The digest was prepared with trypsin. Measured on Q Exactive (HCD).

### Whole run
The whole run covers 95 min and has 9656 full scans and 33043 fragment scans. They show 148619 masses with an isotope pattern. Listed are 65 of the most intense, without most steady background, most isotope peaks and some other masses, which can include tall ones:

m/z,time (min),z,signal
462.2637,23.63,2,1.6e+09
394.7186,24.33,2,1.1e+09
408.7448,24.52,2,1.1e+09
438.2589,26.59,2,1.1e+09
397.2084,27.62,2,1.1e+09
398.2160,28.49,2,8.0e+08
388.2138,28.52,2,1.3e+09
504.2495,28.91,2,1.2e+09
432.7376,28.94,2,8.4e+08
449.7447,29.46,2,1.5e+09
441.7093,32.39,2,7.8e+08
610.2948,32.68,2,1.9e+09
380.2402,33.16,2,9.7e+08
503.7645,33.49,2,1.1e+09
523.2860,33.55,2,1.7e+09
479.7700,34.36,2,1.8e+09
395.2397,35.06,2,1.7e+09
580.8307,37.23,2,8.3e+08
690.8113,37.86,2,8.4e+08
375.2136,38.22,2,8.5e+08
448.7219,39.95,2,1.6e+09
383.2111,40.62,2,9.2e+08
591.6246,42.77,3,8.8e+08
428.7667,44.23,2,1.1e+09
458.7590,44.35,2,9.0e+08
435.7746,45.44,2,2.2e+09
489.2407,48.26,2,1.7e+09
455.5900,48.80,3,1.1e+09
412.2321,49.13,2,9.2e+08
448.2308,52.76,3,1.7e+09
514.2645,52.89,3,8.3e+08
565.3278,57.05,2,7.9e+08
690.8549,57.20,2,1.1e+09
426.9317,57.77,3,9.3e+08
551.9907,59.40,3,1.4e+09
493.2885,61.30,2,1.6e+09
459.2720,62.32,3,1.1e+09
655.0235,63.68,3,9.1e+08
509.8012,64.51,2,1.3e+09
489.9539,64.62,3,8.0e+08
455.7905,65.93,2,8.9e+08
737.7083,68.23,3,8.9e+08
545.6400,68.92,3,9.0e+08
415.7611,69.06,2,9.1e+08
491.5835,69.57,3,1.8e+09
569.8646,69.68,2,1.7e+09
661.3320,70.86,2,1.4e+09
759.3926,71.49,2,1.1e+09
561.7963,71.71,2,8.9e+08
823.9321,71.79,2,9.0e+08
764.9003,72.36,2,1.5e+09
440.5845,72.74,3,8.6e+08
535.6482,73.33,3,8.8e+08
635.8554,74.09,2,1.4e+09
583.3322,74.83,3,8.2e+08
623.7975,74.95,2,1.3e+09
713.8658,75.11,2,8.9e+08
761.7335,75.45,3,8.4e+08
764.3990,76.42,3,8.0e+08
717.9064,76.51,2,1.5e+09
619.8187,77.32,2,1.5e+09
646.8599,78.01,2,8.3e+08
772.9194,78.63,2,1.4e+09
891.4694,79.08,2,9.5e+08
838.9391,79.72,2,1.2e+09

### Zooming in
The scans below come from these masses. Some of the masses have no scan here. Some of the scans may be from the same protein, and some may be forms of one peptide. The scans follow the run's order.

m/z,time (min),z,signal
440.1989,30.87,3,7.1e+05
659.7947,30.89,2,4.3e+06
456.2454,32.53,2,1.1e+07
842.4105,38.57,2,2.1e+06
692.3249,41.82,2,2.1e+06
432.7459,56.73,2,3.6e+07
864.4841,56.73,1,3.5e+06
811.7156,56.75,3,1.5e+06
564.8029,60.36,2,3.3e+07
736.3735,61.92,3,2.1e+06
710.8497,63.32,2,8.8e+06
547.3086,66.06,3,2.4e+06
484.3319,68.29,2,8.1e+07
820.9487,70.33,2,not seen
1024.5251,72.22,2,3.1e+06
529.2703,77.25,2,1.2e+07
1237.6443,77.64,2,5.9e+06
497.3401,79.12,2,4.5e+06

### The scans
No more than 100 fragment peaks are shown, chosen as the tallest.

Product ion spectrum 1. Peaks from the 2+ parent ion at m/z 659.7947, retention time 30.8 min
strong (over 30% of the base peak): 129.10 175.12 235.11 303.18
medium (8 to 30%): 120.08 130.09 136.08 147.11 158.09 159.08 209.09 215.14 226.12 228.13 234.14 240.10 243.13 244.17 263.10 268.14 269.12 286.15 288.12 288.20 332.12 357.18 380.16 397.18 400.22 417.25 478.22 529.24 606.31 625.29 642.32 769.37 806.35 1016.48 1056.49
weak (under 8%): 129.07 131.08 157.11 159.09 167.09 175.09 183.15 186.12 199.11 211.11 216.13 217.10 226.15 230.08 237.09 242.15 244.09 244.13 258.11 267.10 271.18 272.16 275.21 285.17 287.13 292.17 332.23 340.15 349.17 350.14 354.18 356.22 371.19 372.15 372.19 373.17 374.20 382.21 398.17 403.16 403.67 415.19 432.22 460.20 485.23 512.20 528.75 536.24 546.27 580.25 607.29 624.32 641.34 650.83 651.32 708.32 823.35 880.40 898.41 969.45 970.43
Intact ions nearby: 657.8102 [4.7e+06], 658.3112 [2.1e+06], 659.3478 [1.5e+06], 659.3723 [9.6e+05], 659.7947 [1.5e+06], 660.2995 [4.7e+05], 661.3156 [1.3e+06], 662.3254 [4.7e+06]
Ion assignments:
y1 +K: 147.11
y2 +S: 234.14
y3 +D: 349.17
y4 +E: 478.22
y5 +K: 606.31
y6 +Y: 769.37
y7 +E: 898.41
y8 +A: 969.45
y8++: 485.23
y9 +S: 1056.49
y9++: 528.75
b2 +DF: 263.10
b3 +S: 350.14
y1-H2O: 129.10
y1-NH3: 130.09
y2-H2O: 216.13
y4-H2O: 460.20
y7-H2O: 880.40
b3-H2O: 332.12
b4-H2O: 403.16
a2: 235.11
internal SAE: 288.12
internal KED: 373.17
internal YKED: 536.24
F immonium: 120.08
Y immonium: 136.08
Best match: DFSAEYKEDSK (confident)

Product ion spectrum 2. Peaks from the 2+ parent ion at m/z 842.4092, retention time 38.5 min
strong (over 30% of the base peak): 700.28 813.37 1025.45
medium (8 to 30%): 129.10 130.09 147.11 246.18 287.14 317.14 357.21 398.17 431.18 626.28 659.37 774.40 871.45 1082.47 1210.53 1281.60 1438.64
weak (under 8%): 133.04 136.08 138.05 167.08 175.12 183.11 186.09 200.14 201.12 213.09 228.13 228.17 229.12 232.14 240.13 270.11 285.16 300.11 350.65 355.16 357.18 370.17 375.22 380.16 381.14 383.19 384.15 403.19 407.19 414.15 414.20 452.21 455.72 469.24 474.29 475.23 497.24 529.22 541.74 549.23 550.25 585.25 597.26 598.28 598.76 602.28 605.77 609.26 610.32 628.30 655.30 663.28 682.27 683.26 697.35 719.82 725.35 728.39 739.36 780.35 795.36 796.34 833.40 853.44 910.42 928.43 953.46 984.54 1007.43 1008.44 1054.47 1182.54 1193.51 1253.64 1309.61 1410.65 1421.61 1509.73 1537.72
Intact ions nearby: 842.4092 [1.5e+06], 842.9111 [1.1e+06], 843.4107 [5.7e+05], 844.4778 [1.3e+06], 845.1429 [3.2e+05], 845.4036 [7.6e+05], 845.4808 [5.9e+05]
Ion assignments:
y1 +K: 147.11
y2 +V: 246.18
y3 +E: 375.22
y4 +V: 474.29
y6 +GQ: 659.37
y7 +N(+0.98): 774.40
y8 +P: 871.45
y9 +L: 984.54
y12 +PGD: 1253.64
b2 +C(+57.02)R: 317.14
b3 +N: 431.18
b5 +PG: 585.25
b6 +D: 700.28
b7 +L: 813.37
b7++: 407.19
b8 +P: 910.42
b8++: 455.72
b9 +N(+0.98): 1025.45
b10 +G: 1082.47
b10++: 541.74
b11 +Q: 1210.53
b11++: 605.77
b12 +V: 1309.61
b12++: 655.30
b13 +E: 1438.64
b13++: 719.82
b14 +V: 1537.72
y1-H2O: 129.10
y1-NH3: 130.09
y2-H2O: 228.17
y3-H2O: 357.21
y8-H2O: 853.44
b2-NH3: 300.11
b3-NH3: 414.15
b6-H2O: 682.27
b6-NH3: 683.26
b7-H2O: 795.36
b7-NH3: 796.34
b9-H2O: 1007.43
b11-NH3: 1193.51
b11-NH3++: 597.26
b13-NH3: 1421.61
a1: 133.04
a3: 403.19
a10: 1054.47
a11: 1182.54
a12: 1281.60
a13: 1410.65
precursor-H2O++: 833.40
internal GQ: 186.09
internal QV-CO: 200.14
internal DL-CO: 201.12
internal PN(+0.98): 213.09
internal QV: 228.13
internal DL: 229.12
internal PGD: 270.11
internal GQV: 285.16
internal QVE: 357.18
internal PGDL: 383.19
internal NPGD: 384.15
internal PN(+0.98)GQ: 398.17
internal GQVE: 414.20
internal PN(+0.98)GQV: 497.24
internal PN(+0.98)GQVE: 626.28
Best match: C(+57.02)RNPGDLPN(+0.98)GQVEVK (confident)

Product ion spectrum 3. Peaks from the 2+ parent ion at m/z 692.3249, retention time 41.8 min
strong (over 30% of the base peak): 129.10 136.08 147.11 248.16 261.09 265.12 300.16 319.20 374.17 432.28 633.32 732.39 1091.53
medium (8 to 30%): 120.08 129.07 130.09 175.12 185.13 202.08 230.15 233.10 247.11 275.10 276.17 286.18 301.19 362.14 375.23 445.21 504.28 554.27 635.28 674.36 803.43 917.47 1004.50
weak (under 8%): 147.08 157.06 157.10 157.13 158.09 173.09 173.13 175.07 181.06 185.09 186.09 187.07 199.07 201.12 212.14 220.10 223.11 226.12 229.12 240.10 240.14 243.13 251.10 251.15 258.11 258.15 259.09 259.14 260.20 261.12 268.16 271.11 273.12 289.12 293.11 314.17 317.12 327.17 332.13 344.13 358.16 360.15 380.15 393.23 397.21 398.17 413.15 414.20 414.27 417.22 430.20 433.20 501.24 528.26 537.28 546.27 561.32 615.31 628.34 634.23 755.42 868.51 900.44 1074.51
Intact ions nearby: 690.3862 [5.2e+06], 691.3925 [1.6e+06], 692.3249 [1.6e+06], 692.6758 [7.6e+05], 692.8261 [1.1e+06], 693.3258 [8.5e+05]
Ion assignments:
y1 +R: 175.12
y2 +T: 276.17
y3 +V: 375.23
y4 +E: 504.28
y5 +E: 633.32
y6 +V: 732.39
y7 +A: 803.43
y8 +N: 917.47
y9 +S: 1004.50
y10 +S: 1091.53
y10++: 546.27
b2 +EY: 293.11
y1-NH3: 158.09
y2-NH3: 259.14
y5-H2O: 615.31
y8-NH3: 900.44
y10-NH3: 1074.51
b2-H2O: 275.10
b3-H2O: 362.14
a2: 265.12
internal SSN-H2O: 271.11
internal SNA: 273.12
internal SSN: 289.12
internal AVE: 300.16
internal VEE: 358.16
internal SSNA: 360.15
internal NAVE: 414.20
Y immonium: 136.08
Best match: EYSSNAVEEVTR (confident)

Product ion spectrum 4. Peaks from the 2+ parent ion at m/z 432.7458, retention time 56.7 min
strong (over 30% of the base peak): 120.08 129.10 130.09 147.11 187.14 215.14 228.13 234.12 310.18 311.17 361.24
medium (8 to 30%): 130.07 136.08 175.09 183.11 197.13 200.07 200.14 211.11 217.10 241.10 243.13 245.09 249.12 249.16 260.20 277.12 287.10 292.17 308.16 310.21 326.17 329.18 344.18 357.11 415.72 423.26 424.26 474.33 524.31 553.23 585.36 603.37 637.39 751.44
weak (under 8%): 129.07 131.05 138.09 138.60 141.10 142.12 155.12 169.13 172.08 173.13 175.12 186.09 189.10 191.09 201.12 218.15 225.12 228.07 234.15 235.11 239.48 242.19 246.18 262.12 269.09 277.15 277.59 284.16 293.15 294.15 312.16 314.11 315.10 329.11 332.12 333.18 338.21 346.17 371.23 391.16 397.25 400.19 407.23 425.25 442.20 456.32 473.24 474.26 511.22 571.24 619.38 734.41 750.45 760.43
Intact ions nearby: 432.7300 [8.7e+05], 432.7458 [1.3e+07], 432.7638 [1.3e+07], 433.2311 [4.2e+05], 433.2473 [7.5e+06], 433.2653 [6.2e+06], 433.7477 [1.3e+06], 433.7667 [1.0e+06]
Ion assignments:
y1 +K: 147.11
y2 +I: 260.20
y3 +T: 361.24
y4 +I: 474.33
y5 +E: 603.37
y6 +F: 750.45
b2 +NF: 262.12
b3 +E: 391.16
y1-H2O: 129.10
y1-NH3: 130.09
y2-H2O: 242.19
y4-H2O: 456.32
y5-H2O: 585.36
b2-NH3: 245.09
a2: 234.12
internal EIT-H2O: 326.17
internal EIT: 344.18
F immonium: 120.08
Best match: NFEITIK (confident)
Probable second peptide in the scan: INLTLYK (2+), giving b2 228.13, y2 310.18, y3 423.26, y4 524.31, y5 637.39, y6 751.44

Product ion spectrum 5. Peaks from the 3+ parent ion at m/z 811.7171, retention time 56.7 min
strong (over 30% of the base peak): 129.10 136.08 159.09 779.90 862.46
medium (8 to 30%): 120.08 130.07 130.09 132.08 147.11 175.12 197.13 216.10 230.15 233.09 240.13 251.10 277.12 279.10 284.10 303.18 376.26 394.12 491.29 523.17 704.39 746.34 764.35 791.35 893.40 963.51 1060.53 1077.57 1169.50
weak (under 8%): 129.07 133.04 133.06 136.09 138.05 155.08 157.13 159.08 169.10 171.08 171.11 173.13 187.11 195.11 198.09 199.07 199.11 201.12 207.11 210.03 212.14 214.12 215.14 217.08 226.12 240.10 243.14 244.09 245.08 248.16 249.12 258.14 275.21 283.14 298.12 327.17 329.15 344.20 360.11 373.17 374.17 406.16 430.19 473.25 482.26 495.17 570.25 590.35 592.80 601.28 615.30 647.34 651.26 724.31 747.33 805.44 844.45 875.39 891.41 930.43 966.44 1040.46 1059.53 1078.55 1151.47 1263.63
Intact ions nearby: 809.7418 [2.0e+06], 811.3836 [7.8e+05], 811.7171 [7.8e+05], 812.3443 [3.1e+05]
Ion assignments:
y1 +K: 147.11
y2 +K: 275.21
y3 +T: 376.26
y4 +D: 491.29
y5 +V: 590.35
y6 +N: 704.39
y7 +T: 805.44
y8 +G: 862.46
y9 +T: 963.51
y9++: 482.26
y11 +WN: 1263.63
b2 +YD: 279.10
b3 +D: 394.12
b4 +E: 523.17
b5 +K: 651.26
b6 +I: 764.35
b7 +E: 893.40
b8 +F: 1040.46
b9 +E: 1169.50
y1-H2O: 129.10
y1-NH3: 130.09
y8-H2O: 844.45
y9-H2O++: 473.25
y10-NH3: 1060.53
b6-H2O: 746.34
a2: 251.10
a4: 495.17
internal TG: 159.08
internal NT-H2O: 198.09
internal DT-H2O: 199.07
internal TK-H2O: 212.14
internal NV: 214.12
internal IE-CO: 215.14
internal NT: 216.10
internal DT: 217.08
internal TK: 230.15
internal EK-H2O: 240.13
internal IE: 243.14
internal DE: 245.08
internal EF-CO: 249.12
internal EK: 258.14
internal EF: 277.12
internal NVD: 329.15
internal DDE: 360.11
internal DEK: 373.17
internal NTGT: 374.17
internal TNVD: 430.19
F immonium: 120.08
Y immonium: 136.08
W immonium: 159.09
Best match: YDDEKIEFEWNTGTNVDTKK as its M+1 isotope (confident)

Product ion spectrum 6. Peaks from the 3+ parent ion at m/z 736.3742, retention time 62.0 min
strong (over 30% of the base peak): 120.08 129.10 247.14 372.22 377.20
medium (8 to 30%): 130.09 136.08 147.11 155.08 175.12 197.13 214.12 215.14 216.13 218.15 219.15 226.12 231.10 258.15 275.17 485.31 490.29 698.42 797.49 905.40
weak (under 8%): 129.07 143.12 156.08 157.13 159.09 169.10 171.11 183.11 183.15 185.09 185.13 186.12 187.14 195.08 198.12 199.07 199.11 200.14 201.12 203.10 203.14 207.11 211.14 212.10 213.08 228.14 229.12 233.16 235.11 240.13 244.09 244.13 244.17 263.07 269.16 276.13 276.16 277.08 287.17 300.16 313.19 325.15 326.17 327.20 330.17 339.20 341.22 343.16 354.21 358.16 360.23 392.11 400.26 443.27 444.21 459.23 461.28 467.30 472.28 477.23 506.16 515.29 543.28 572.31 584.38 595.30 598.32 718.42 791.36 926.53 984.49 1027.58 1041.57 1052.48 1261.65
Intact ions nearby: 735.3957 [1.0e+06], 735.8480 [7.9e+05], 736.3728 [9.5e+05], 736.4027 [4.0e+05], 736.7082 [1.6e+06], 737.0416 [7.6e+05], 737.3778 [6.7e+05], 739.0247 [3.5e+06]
Ion assignments:
y1 +K: 147.11
y2 +A: 218.15
y3 +G: 275.17
y4 +P: 372.22
y5 +L: 485.31
y6 +V: 584.38
y7 +N: 698.42
y8 +V: 797.49
y9 +E: 926.53
y10 +T: 1027.58
b2 +SK: 216.13
b3 +A: 287.17
b4 +L: 400.26
b5 +D: 515.29
b5++: 258.15
b7 +M(+15.99)E: 791.36
b8 +N: 905.40
b9 +F: 1052.48
y1-H2O: 129.10
y1-NH3: 130.09
y2-H2O: 200.14
y2-NH3: 201.12
y4-H2O: 354.21
b2-H2O: 198.12
b2-NH3: 199.11
b3-H2O: 269.16
internal PGA: 226.12
internal ALD: 300.16
internal VNV: 313.19
internal EVN-H2O: 325.15
internal NVL: 327.20
internal TEV: 330.17
internal LPGA: 339.20
internal EVN: 343.16
internal DM(+15.99)E: 392.11
internal TEVN: 444.21
internal DM(+15.99)EN: 506.16
F immonium: 120.08
Best match: SKALDM(+15.99)ENFQTEVNVLPGAK (confident)

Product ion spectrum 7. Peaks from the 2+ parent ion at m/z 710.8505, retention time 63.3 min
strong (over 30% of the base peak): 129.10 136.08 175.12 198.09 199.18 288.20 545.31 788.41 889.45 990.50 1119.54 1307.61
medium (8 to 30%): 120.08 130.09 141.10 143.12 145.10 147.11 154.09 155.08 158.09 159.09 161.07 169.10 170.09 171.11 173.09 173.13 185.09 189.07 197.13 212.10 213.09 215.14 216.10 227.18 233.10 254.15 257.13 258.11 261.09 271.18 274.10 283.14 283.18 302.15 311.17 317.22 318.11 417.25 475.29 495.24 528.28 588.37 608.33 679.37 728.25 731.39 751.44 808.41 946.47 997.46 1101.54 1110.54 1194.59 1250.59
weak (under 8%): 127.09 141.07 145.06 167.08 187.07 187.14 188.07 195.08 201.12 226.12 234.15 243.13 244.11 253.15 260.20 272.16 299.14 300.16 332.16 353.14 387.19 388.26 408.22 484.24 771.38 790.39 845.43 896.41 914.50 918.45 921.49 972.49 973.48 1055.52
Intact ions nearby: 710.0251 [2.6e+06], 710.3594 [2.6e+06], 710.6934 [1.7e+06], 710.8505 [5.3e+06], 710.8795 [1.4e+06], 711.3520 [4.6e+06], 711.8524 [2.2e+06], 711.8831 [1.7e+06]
Ion assignments:
y1 +R: 175.12
y2 +I: 288.20
y3 +E: 417.25
y4 +Q: 545.31
y5 +W: 731.39
y6 +G: 788.41
y7 +T: 889.45
y8 +T: 990.50
y9 +E: 1119.54
y10 +M: 1250.59
y11 +G: 1307.61
b2 +LG: 171.11
b3 +M: 302.15
y1-NH3: 158.09
y2-NH3: 271.18
y4-NH3: 528.28
y6-NH3: 771.38
y8-H2O: 972.49
y8-NH3: 973.48
y9-H2O: 1101.54
a2: 143.12
internal GM-CO: 161.07
internal GM: 189.07
internal ME-CO: 233.10
internal GW: 244.11
internal QE: 258.11
internal ME: 261.09
internal GME: 318.11
W immonium: 159.09
Best match: LGMETTGWQEIR (confident)
Probable second peptide in the scan: LLSGEIEALSSSSK (2+), giving y1 147.11, b2 227.18, y2 234.15, y5 495.24, y6 608.33, y7 679.37, y8 808.41, y9 921.49, y12 1194.59

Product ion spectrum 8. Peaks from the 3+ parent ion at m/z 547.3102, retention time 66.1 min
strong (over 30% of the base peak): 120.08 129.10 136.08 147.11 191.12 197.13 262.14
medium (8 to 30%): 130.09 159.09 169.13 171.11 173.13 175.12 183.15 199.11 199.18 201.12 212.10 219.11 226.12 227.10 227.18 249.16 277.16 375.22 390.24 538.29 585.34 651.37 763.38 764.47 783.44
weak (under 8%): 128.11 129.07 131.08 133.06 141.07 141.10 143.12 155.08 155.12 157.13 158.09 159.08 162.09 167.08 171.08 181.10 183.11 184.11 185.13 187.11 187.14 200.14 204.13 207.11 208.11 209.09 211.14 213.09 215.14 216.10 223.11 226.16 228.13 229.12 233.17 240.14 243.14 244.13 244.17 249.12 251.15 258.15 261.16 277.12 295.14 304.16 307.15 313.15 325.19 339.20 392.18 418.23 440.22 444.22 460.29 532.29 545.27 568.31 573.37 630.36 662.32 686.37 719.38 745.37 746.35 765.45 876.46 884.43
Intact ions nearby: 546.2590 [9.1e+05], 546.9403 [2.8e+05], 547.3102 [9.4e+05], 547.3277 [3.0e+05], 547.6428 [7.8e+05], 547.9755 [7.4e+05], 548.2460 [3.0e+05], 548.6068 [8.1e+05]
Ion assignments:
y1 +K: 147.11
y2 +D: 262.14
y3 +L: 375.22
y4 +Y: 538.29
y5 +I: 651.37
y6 +I: 764.47
b2 +AF: 219.11
b6: 662.32
b7 +T: 763.38
b8 +L: 876.46
y1-H2O: 129.10
y1-NH3: 130.09
y2-H2O: 244.13
b7-H2O: 745.37
b7-NH3: 746.35
a2: 191.12
internal IIY: 390.24
internal YLD: 392.18
internal SNKN: 444.22
F immonium: 120.08
Y immonium: 136.08
Best match: AFSNKNTLIIYLDK (fairly confident)

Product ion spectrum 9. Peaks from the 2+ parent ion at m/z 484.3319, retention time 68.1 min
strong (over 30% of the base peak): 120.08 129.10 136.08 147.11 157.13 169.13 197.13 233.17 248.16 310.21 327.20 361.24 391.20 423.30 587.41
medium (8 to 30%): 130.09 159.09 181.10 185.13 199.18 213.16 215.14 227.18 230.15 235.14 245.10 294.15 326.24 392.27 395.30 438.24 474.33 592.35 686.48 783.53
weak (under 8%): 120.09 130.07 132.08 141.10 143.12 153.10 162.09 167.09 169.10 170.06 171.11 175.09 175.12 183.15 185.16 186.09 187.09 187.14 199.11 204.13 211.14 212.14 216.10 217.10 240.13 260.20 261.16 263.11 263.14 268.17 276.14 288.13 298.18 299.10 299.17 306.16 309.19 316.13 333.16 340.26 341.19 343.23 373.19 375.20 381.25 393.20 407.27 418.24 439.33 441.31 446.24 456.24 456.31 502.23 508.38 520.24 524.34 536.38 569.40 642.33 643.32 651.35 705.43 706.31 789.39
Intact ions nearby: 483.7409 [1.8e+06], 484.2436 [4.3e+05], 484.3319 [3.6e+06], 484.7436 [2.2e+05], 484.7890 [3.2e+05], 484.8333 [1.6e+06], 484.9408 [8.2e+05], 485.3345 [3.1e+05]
Ion assignments:
y1 +K: 147.11
y2 +T: 248.16
y3 +L: 361.24
y4 +I: 474.33
y5 +I: 587.41
y6 +V: 686.48
y7 +P: 783.53
y7++: 392.27
b2 +LA: 185.13
b4 +PV: 381.25
y1-H2O: 129.10
y1-NH3: 130.09
y2-H2O: 230.15
y3-H2O: 343.23
y4-H2O: 456.31
y5-H2O: 569.40
a2: 157.13
internal APV: 268.17
internal PVI: 310.21
internal VII: 326.24
internal IIL: 340.26
internal PVII: 423.30
internal VIIL: 439.33
internal IILT: 441.31
internal PVIIL: 536.38
Best match: LAPVIILTK (confident)

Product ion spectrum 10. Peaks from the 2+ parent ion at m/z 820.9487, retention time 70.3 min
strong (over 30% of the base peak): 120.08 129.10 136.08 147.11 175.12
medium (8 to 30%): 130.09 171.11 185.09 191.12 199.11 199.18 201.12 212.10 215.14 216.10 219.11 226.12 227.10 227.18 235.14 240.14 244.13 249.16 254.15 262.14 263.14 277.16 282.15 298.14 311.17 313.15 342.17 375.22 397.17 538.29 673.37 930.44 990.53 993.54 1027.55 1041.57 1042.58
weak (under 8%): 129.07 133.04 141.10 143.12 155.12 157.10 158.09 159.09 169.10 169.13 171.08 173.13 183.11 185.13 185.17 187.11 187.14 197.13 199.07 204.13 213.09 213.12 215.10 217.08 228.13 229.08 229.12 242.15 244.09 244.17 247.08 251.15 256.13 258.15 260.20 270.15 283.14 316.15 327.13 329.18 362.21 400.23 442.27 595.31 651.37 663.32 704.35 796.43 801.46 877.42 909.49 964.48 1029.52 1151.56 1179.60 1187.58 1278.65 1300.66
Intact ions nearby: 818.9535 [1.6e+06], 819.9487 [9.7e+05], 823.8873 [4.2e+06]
Ion assignments:
y1 +K: 147.11
y2 +D: 262.14
y3 +L: 375.22
y4 +Y: 538.29
y5 +I: 651.37
b2 +AF: 219.11
b9: 990.53
y1-H2O: 129.10
y1-NH3: 130.09
y2-H2O: 244.13
a2: 191.12
internal NTL-H2O: 311.17
internal NTL: 329.18
internal NTLI: 442.27
F immonium: 120.08
Y immonium: 136.08
Best match: AFSN(+0.98)KNTLIIYLDK (tentative); alternatively AFSNKN(+0.98)TLIIYLDK (tentative)
The peaks do not settle the modification site.

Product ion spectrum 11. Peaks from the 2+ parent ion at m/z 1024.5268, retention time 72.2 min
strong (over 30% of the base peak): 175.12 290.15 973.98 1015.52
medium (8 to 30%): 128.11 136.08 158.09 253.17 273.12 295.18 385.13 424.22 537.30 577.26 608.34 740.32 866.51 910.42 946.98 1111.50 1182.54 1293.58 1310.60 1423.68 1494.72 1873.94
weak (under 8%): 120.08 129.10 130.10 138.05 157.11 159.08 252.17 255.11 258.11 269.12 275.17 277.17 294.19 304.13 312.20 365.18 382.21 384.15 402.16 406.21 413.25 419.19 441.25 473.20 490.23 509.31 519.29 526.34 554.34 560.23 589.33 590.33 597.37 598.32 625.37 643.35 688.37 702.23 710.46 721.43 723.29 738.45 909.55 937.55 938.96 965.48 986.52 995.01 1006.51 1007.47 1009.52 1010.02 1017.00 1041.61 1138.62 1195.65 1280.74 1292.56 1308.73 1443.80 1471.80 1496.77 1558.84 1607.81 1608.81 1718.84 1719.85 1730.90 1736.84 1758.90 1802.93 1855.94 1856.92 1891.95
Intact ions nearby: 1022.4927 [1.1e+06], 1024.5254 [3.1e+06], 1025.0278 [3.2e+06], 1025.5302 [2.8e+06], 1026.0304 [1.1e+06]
Ion assignments:
y1 +R: 175.12
y2 +D: 290.15
y10: 1310.60
y11 +L: 1423.68
y12 +A: 1494.72
y15 +QLR: 1891.95
b5: 554.34
b6 +A: 625.37
b7 +L: 738.45
b15: 1758.90
b16 +D: 1873.94
y1-H2O: 157.11
y1-NH3: 158.09
y2-NH3: 273.12
y10-NH3: 1293.58
b5-NH3: 537.30
b6-NH3: 608.34
b7-NH3: 721.43
b16-H2O: 1855.94
b16-NH3: 1856.92
a2: 129.10
a15: 1730.90
precursor-H2O++: 1015.52
F immonium: 120.08
Best match: VGQLRALWEETSFQLDR (tentative)

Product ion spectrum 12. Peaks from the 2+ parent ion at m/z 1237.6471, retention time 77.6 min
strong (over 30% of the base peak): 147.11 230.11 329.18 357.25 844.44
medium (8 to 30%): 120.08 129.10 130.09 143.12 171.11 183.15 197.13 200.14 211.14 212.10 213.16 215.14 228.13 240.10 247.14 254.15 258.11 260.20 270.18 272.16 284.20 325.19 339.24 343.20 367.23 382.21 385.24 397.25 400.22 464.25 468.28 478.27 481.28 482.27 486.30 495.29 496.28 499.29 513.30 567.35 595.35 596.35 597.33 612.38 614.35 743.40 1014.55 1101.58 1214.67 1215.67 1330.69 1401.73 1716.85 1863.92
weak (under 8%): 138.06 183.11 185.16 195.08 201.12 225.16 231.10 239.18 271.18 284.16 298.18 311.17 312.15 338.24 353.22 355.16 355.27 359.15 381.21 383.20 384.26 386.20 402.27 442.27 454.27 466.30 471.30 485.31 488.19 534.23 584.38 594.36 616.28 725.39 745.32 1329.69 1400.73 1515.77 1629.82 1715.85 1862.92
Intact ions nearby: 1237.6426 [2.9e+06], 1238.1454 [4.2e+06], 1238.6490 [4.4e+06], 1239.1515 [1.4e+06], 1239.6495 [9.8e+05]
Ion assignments:
y1 +K: 147.11
y2 +L: 260.20
y3 +P: 357.25
y4 +E: 486.30
y5 +Q: 614.35
y6 +E: 743.40
y7 +T: 844.44
y9 +GI: 1014.55
y10 +S: 1101.58
y11 +L: 1214.67
y12 +D: 1329.69
y13 +A: 1400.73
y16 +SNN: 1715.85
y17 +F: 1862.92
b2 +LG: 171.11
b3 +I: 284.20
b4 +T: 385.24
b5 +Q: 513.30
b6 +V: 612.38
y1-H2O: 129.10
y1-NH3: 130.09
y3-H2O: 339.24
y4-H2O: 468.28
y5-H2O: 596.35
y6-H2O: 725.39
b4-H2O: 367.23
b5-H2O: 495.29
b5-NH3: 496.28
b6-H2O: 594.36
b6-NH3: 595.35
a2: 143.12
a5: 485.31
a6: 584.38
internal LS-H2O: 183.11
internal PL-CO: 183.15
internal IT-H2O: 197.13
internal QV-CO: 200.14
internal LS: 201.12
internal PL: 211.14
internal TQ-H2O: 212.10
internal IT: 215.14
internal QV: 228.13
internal TQ: 230.11
internal TE: 231.10
internal EQ-H2O: 240.10
internal VF: 247.14
internal GIT-H2O: 254.15
internal EQ: 258.11
internal GIT: 272.16
internal TQV-H2O: 311.17
internal ITQ-H2O: 325.19
internal TQV: 329.18
internal ITQ: 343.20
internal QEP: 355.16
internal TEQ: 359.15
internal GITQ: 400.22
internal ITQV: 442.27
F immonium: 120.08
y11 isotope: 1215.67
y12 isotope: 1330.69
y13 isotope: 1401.73
Best match: LGITQVFSNNADLSGITEQEPLK (confident)

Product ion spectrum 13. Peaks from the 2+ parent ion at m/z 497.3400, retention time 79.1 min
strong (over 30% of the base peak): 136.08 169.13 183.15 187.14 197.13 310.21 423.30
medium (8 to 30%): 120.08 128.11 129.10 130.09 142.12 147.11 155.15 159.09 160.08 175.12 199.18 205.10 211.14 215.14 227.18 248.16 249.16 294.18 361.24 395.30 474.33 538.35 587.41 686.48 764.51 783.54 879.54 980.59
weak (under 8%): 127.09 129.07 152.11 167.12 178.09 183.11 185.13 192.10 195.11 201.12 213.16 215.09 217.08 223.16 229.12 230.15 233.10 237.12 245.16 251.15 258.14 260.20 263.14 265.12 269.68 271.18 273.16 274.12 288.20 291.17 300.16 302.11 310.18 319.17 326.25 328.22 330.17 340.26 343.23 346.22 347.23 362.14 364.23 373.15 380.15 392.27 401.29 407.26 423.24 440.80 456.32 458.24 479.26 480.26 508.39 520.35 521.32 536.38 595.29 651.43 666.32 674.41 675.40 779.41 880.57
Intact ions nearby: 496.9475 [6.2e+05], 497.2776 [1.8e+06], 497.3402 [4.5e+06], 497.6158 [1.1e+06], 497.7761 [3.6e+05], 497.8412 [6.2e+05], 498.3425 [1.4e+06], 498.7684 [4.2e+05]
Compared with scan 9, the neutral mass is about 26.02 Da heavier. The peaks in common include that scan's y1, y2, y3, y4, y5, y6, y7 and y7++. Shifted by that mass: that scan's b2 to 211.14, b4 to 407.26.
Ion assignments:
y1 +K: 147.11
y2 +T: 248.16
y3 +L: 361.24
y4 +I: 474.33
y5 +I: 587.41
y6 +V: 686.48
y7 +P: 783.54
y7++: 392.27
b2 +(+26.02)-LA: 211.14
b4 +PV: 407.26
b5 +I: 520.35
y1-H2O: 129.10
y1-NH3: 130.09
y2-H2O: 230.15
y3-H2O: 343.23
y4-H2O: 456.32
a2: 183.15
internal PVI: 310.21
internal VII: 326.25
internal ILT: 328.22
internal IIL: 340.26
internal PVII: 423.30
internal PVIIL: 536.38
Best match: (+26.02)-LAPVIILTK (fairly confident)

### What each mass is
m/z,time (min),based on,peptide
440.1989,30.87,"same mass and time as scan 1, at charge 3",DFSAEYKEDSK
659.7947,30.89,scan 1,DFSAEYKEDSK
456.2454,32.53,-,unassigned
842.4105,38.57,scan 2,C(+57.02)RNPGDLPN(+0.98)GQVEVK
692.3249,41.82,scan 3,EYSSNAVEEVTR
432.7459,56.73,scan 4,NFEITIK
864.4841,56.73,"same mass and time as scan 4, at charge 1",NFEITIK
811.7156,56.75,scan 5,YDDEKIEFEWNTGTNVDTKK as its M+1 isotope
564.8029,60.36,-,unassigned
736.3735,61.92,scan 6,SKALDM(+15.99)ENFQTEVNVLPGAK
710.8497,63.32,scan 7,LGMETTGWQEIR
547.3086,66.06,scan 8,AFSNKNTLIIYLDK
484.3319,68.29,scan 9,LAPVIILTK
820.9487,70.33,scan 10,AFSN(+0.98)KNTLIIYLDK (site uncertain)
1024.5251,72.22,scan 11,VGQLRALWEETSFQLDR (uncertain)
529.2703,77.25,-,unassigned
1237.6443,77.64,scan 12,LGITQVFSNNADLSGITEQEPLK
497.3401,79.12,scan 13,(+26.02)-LAPVIILTK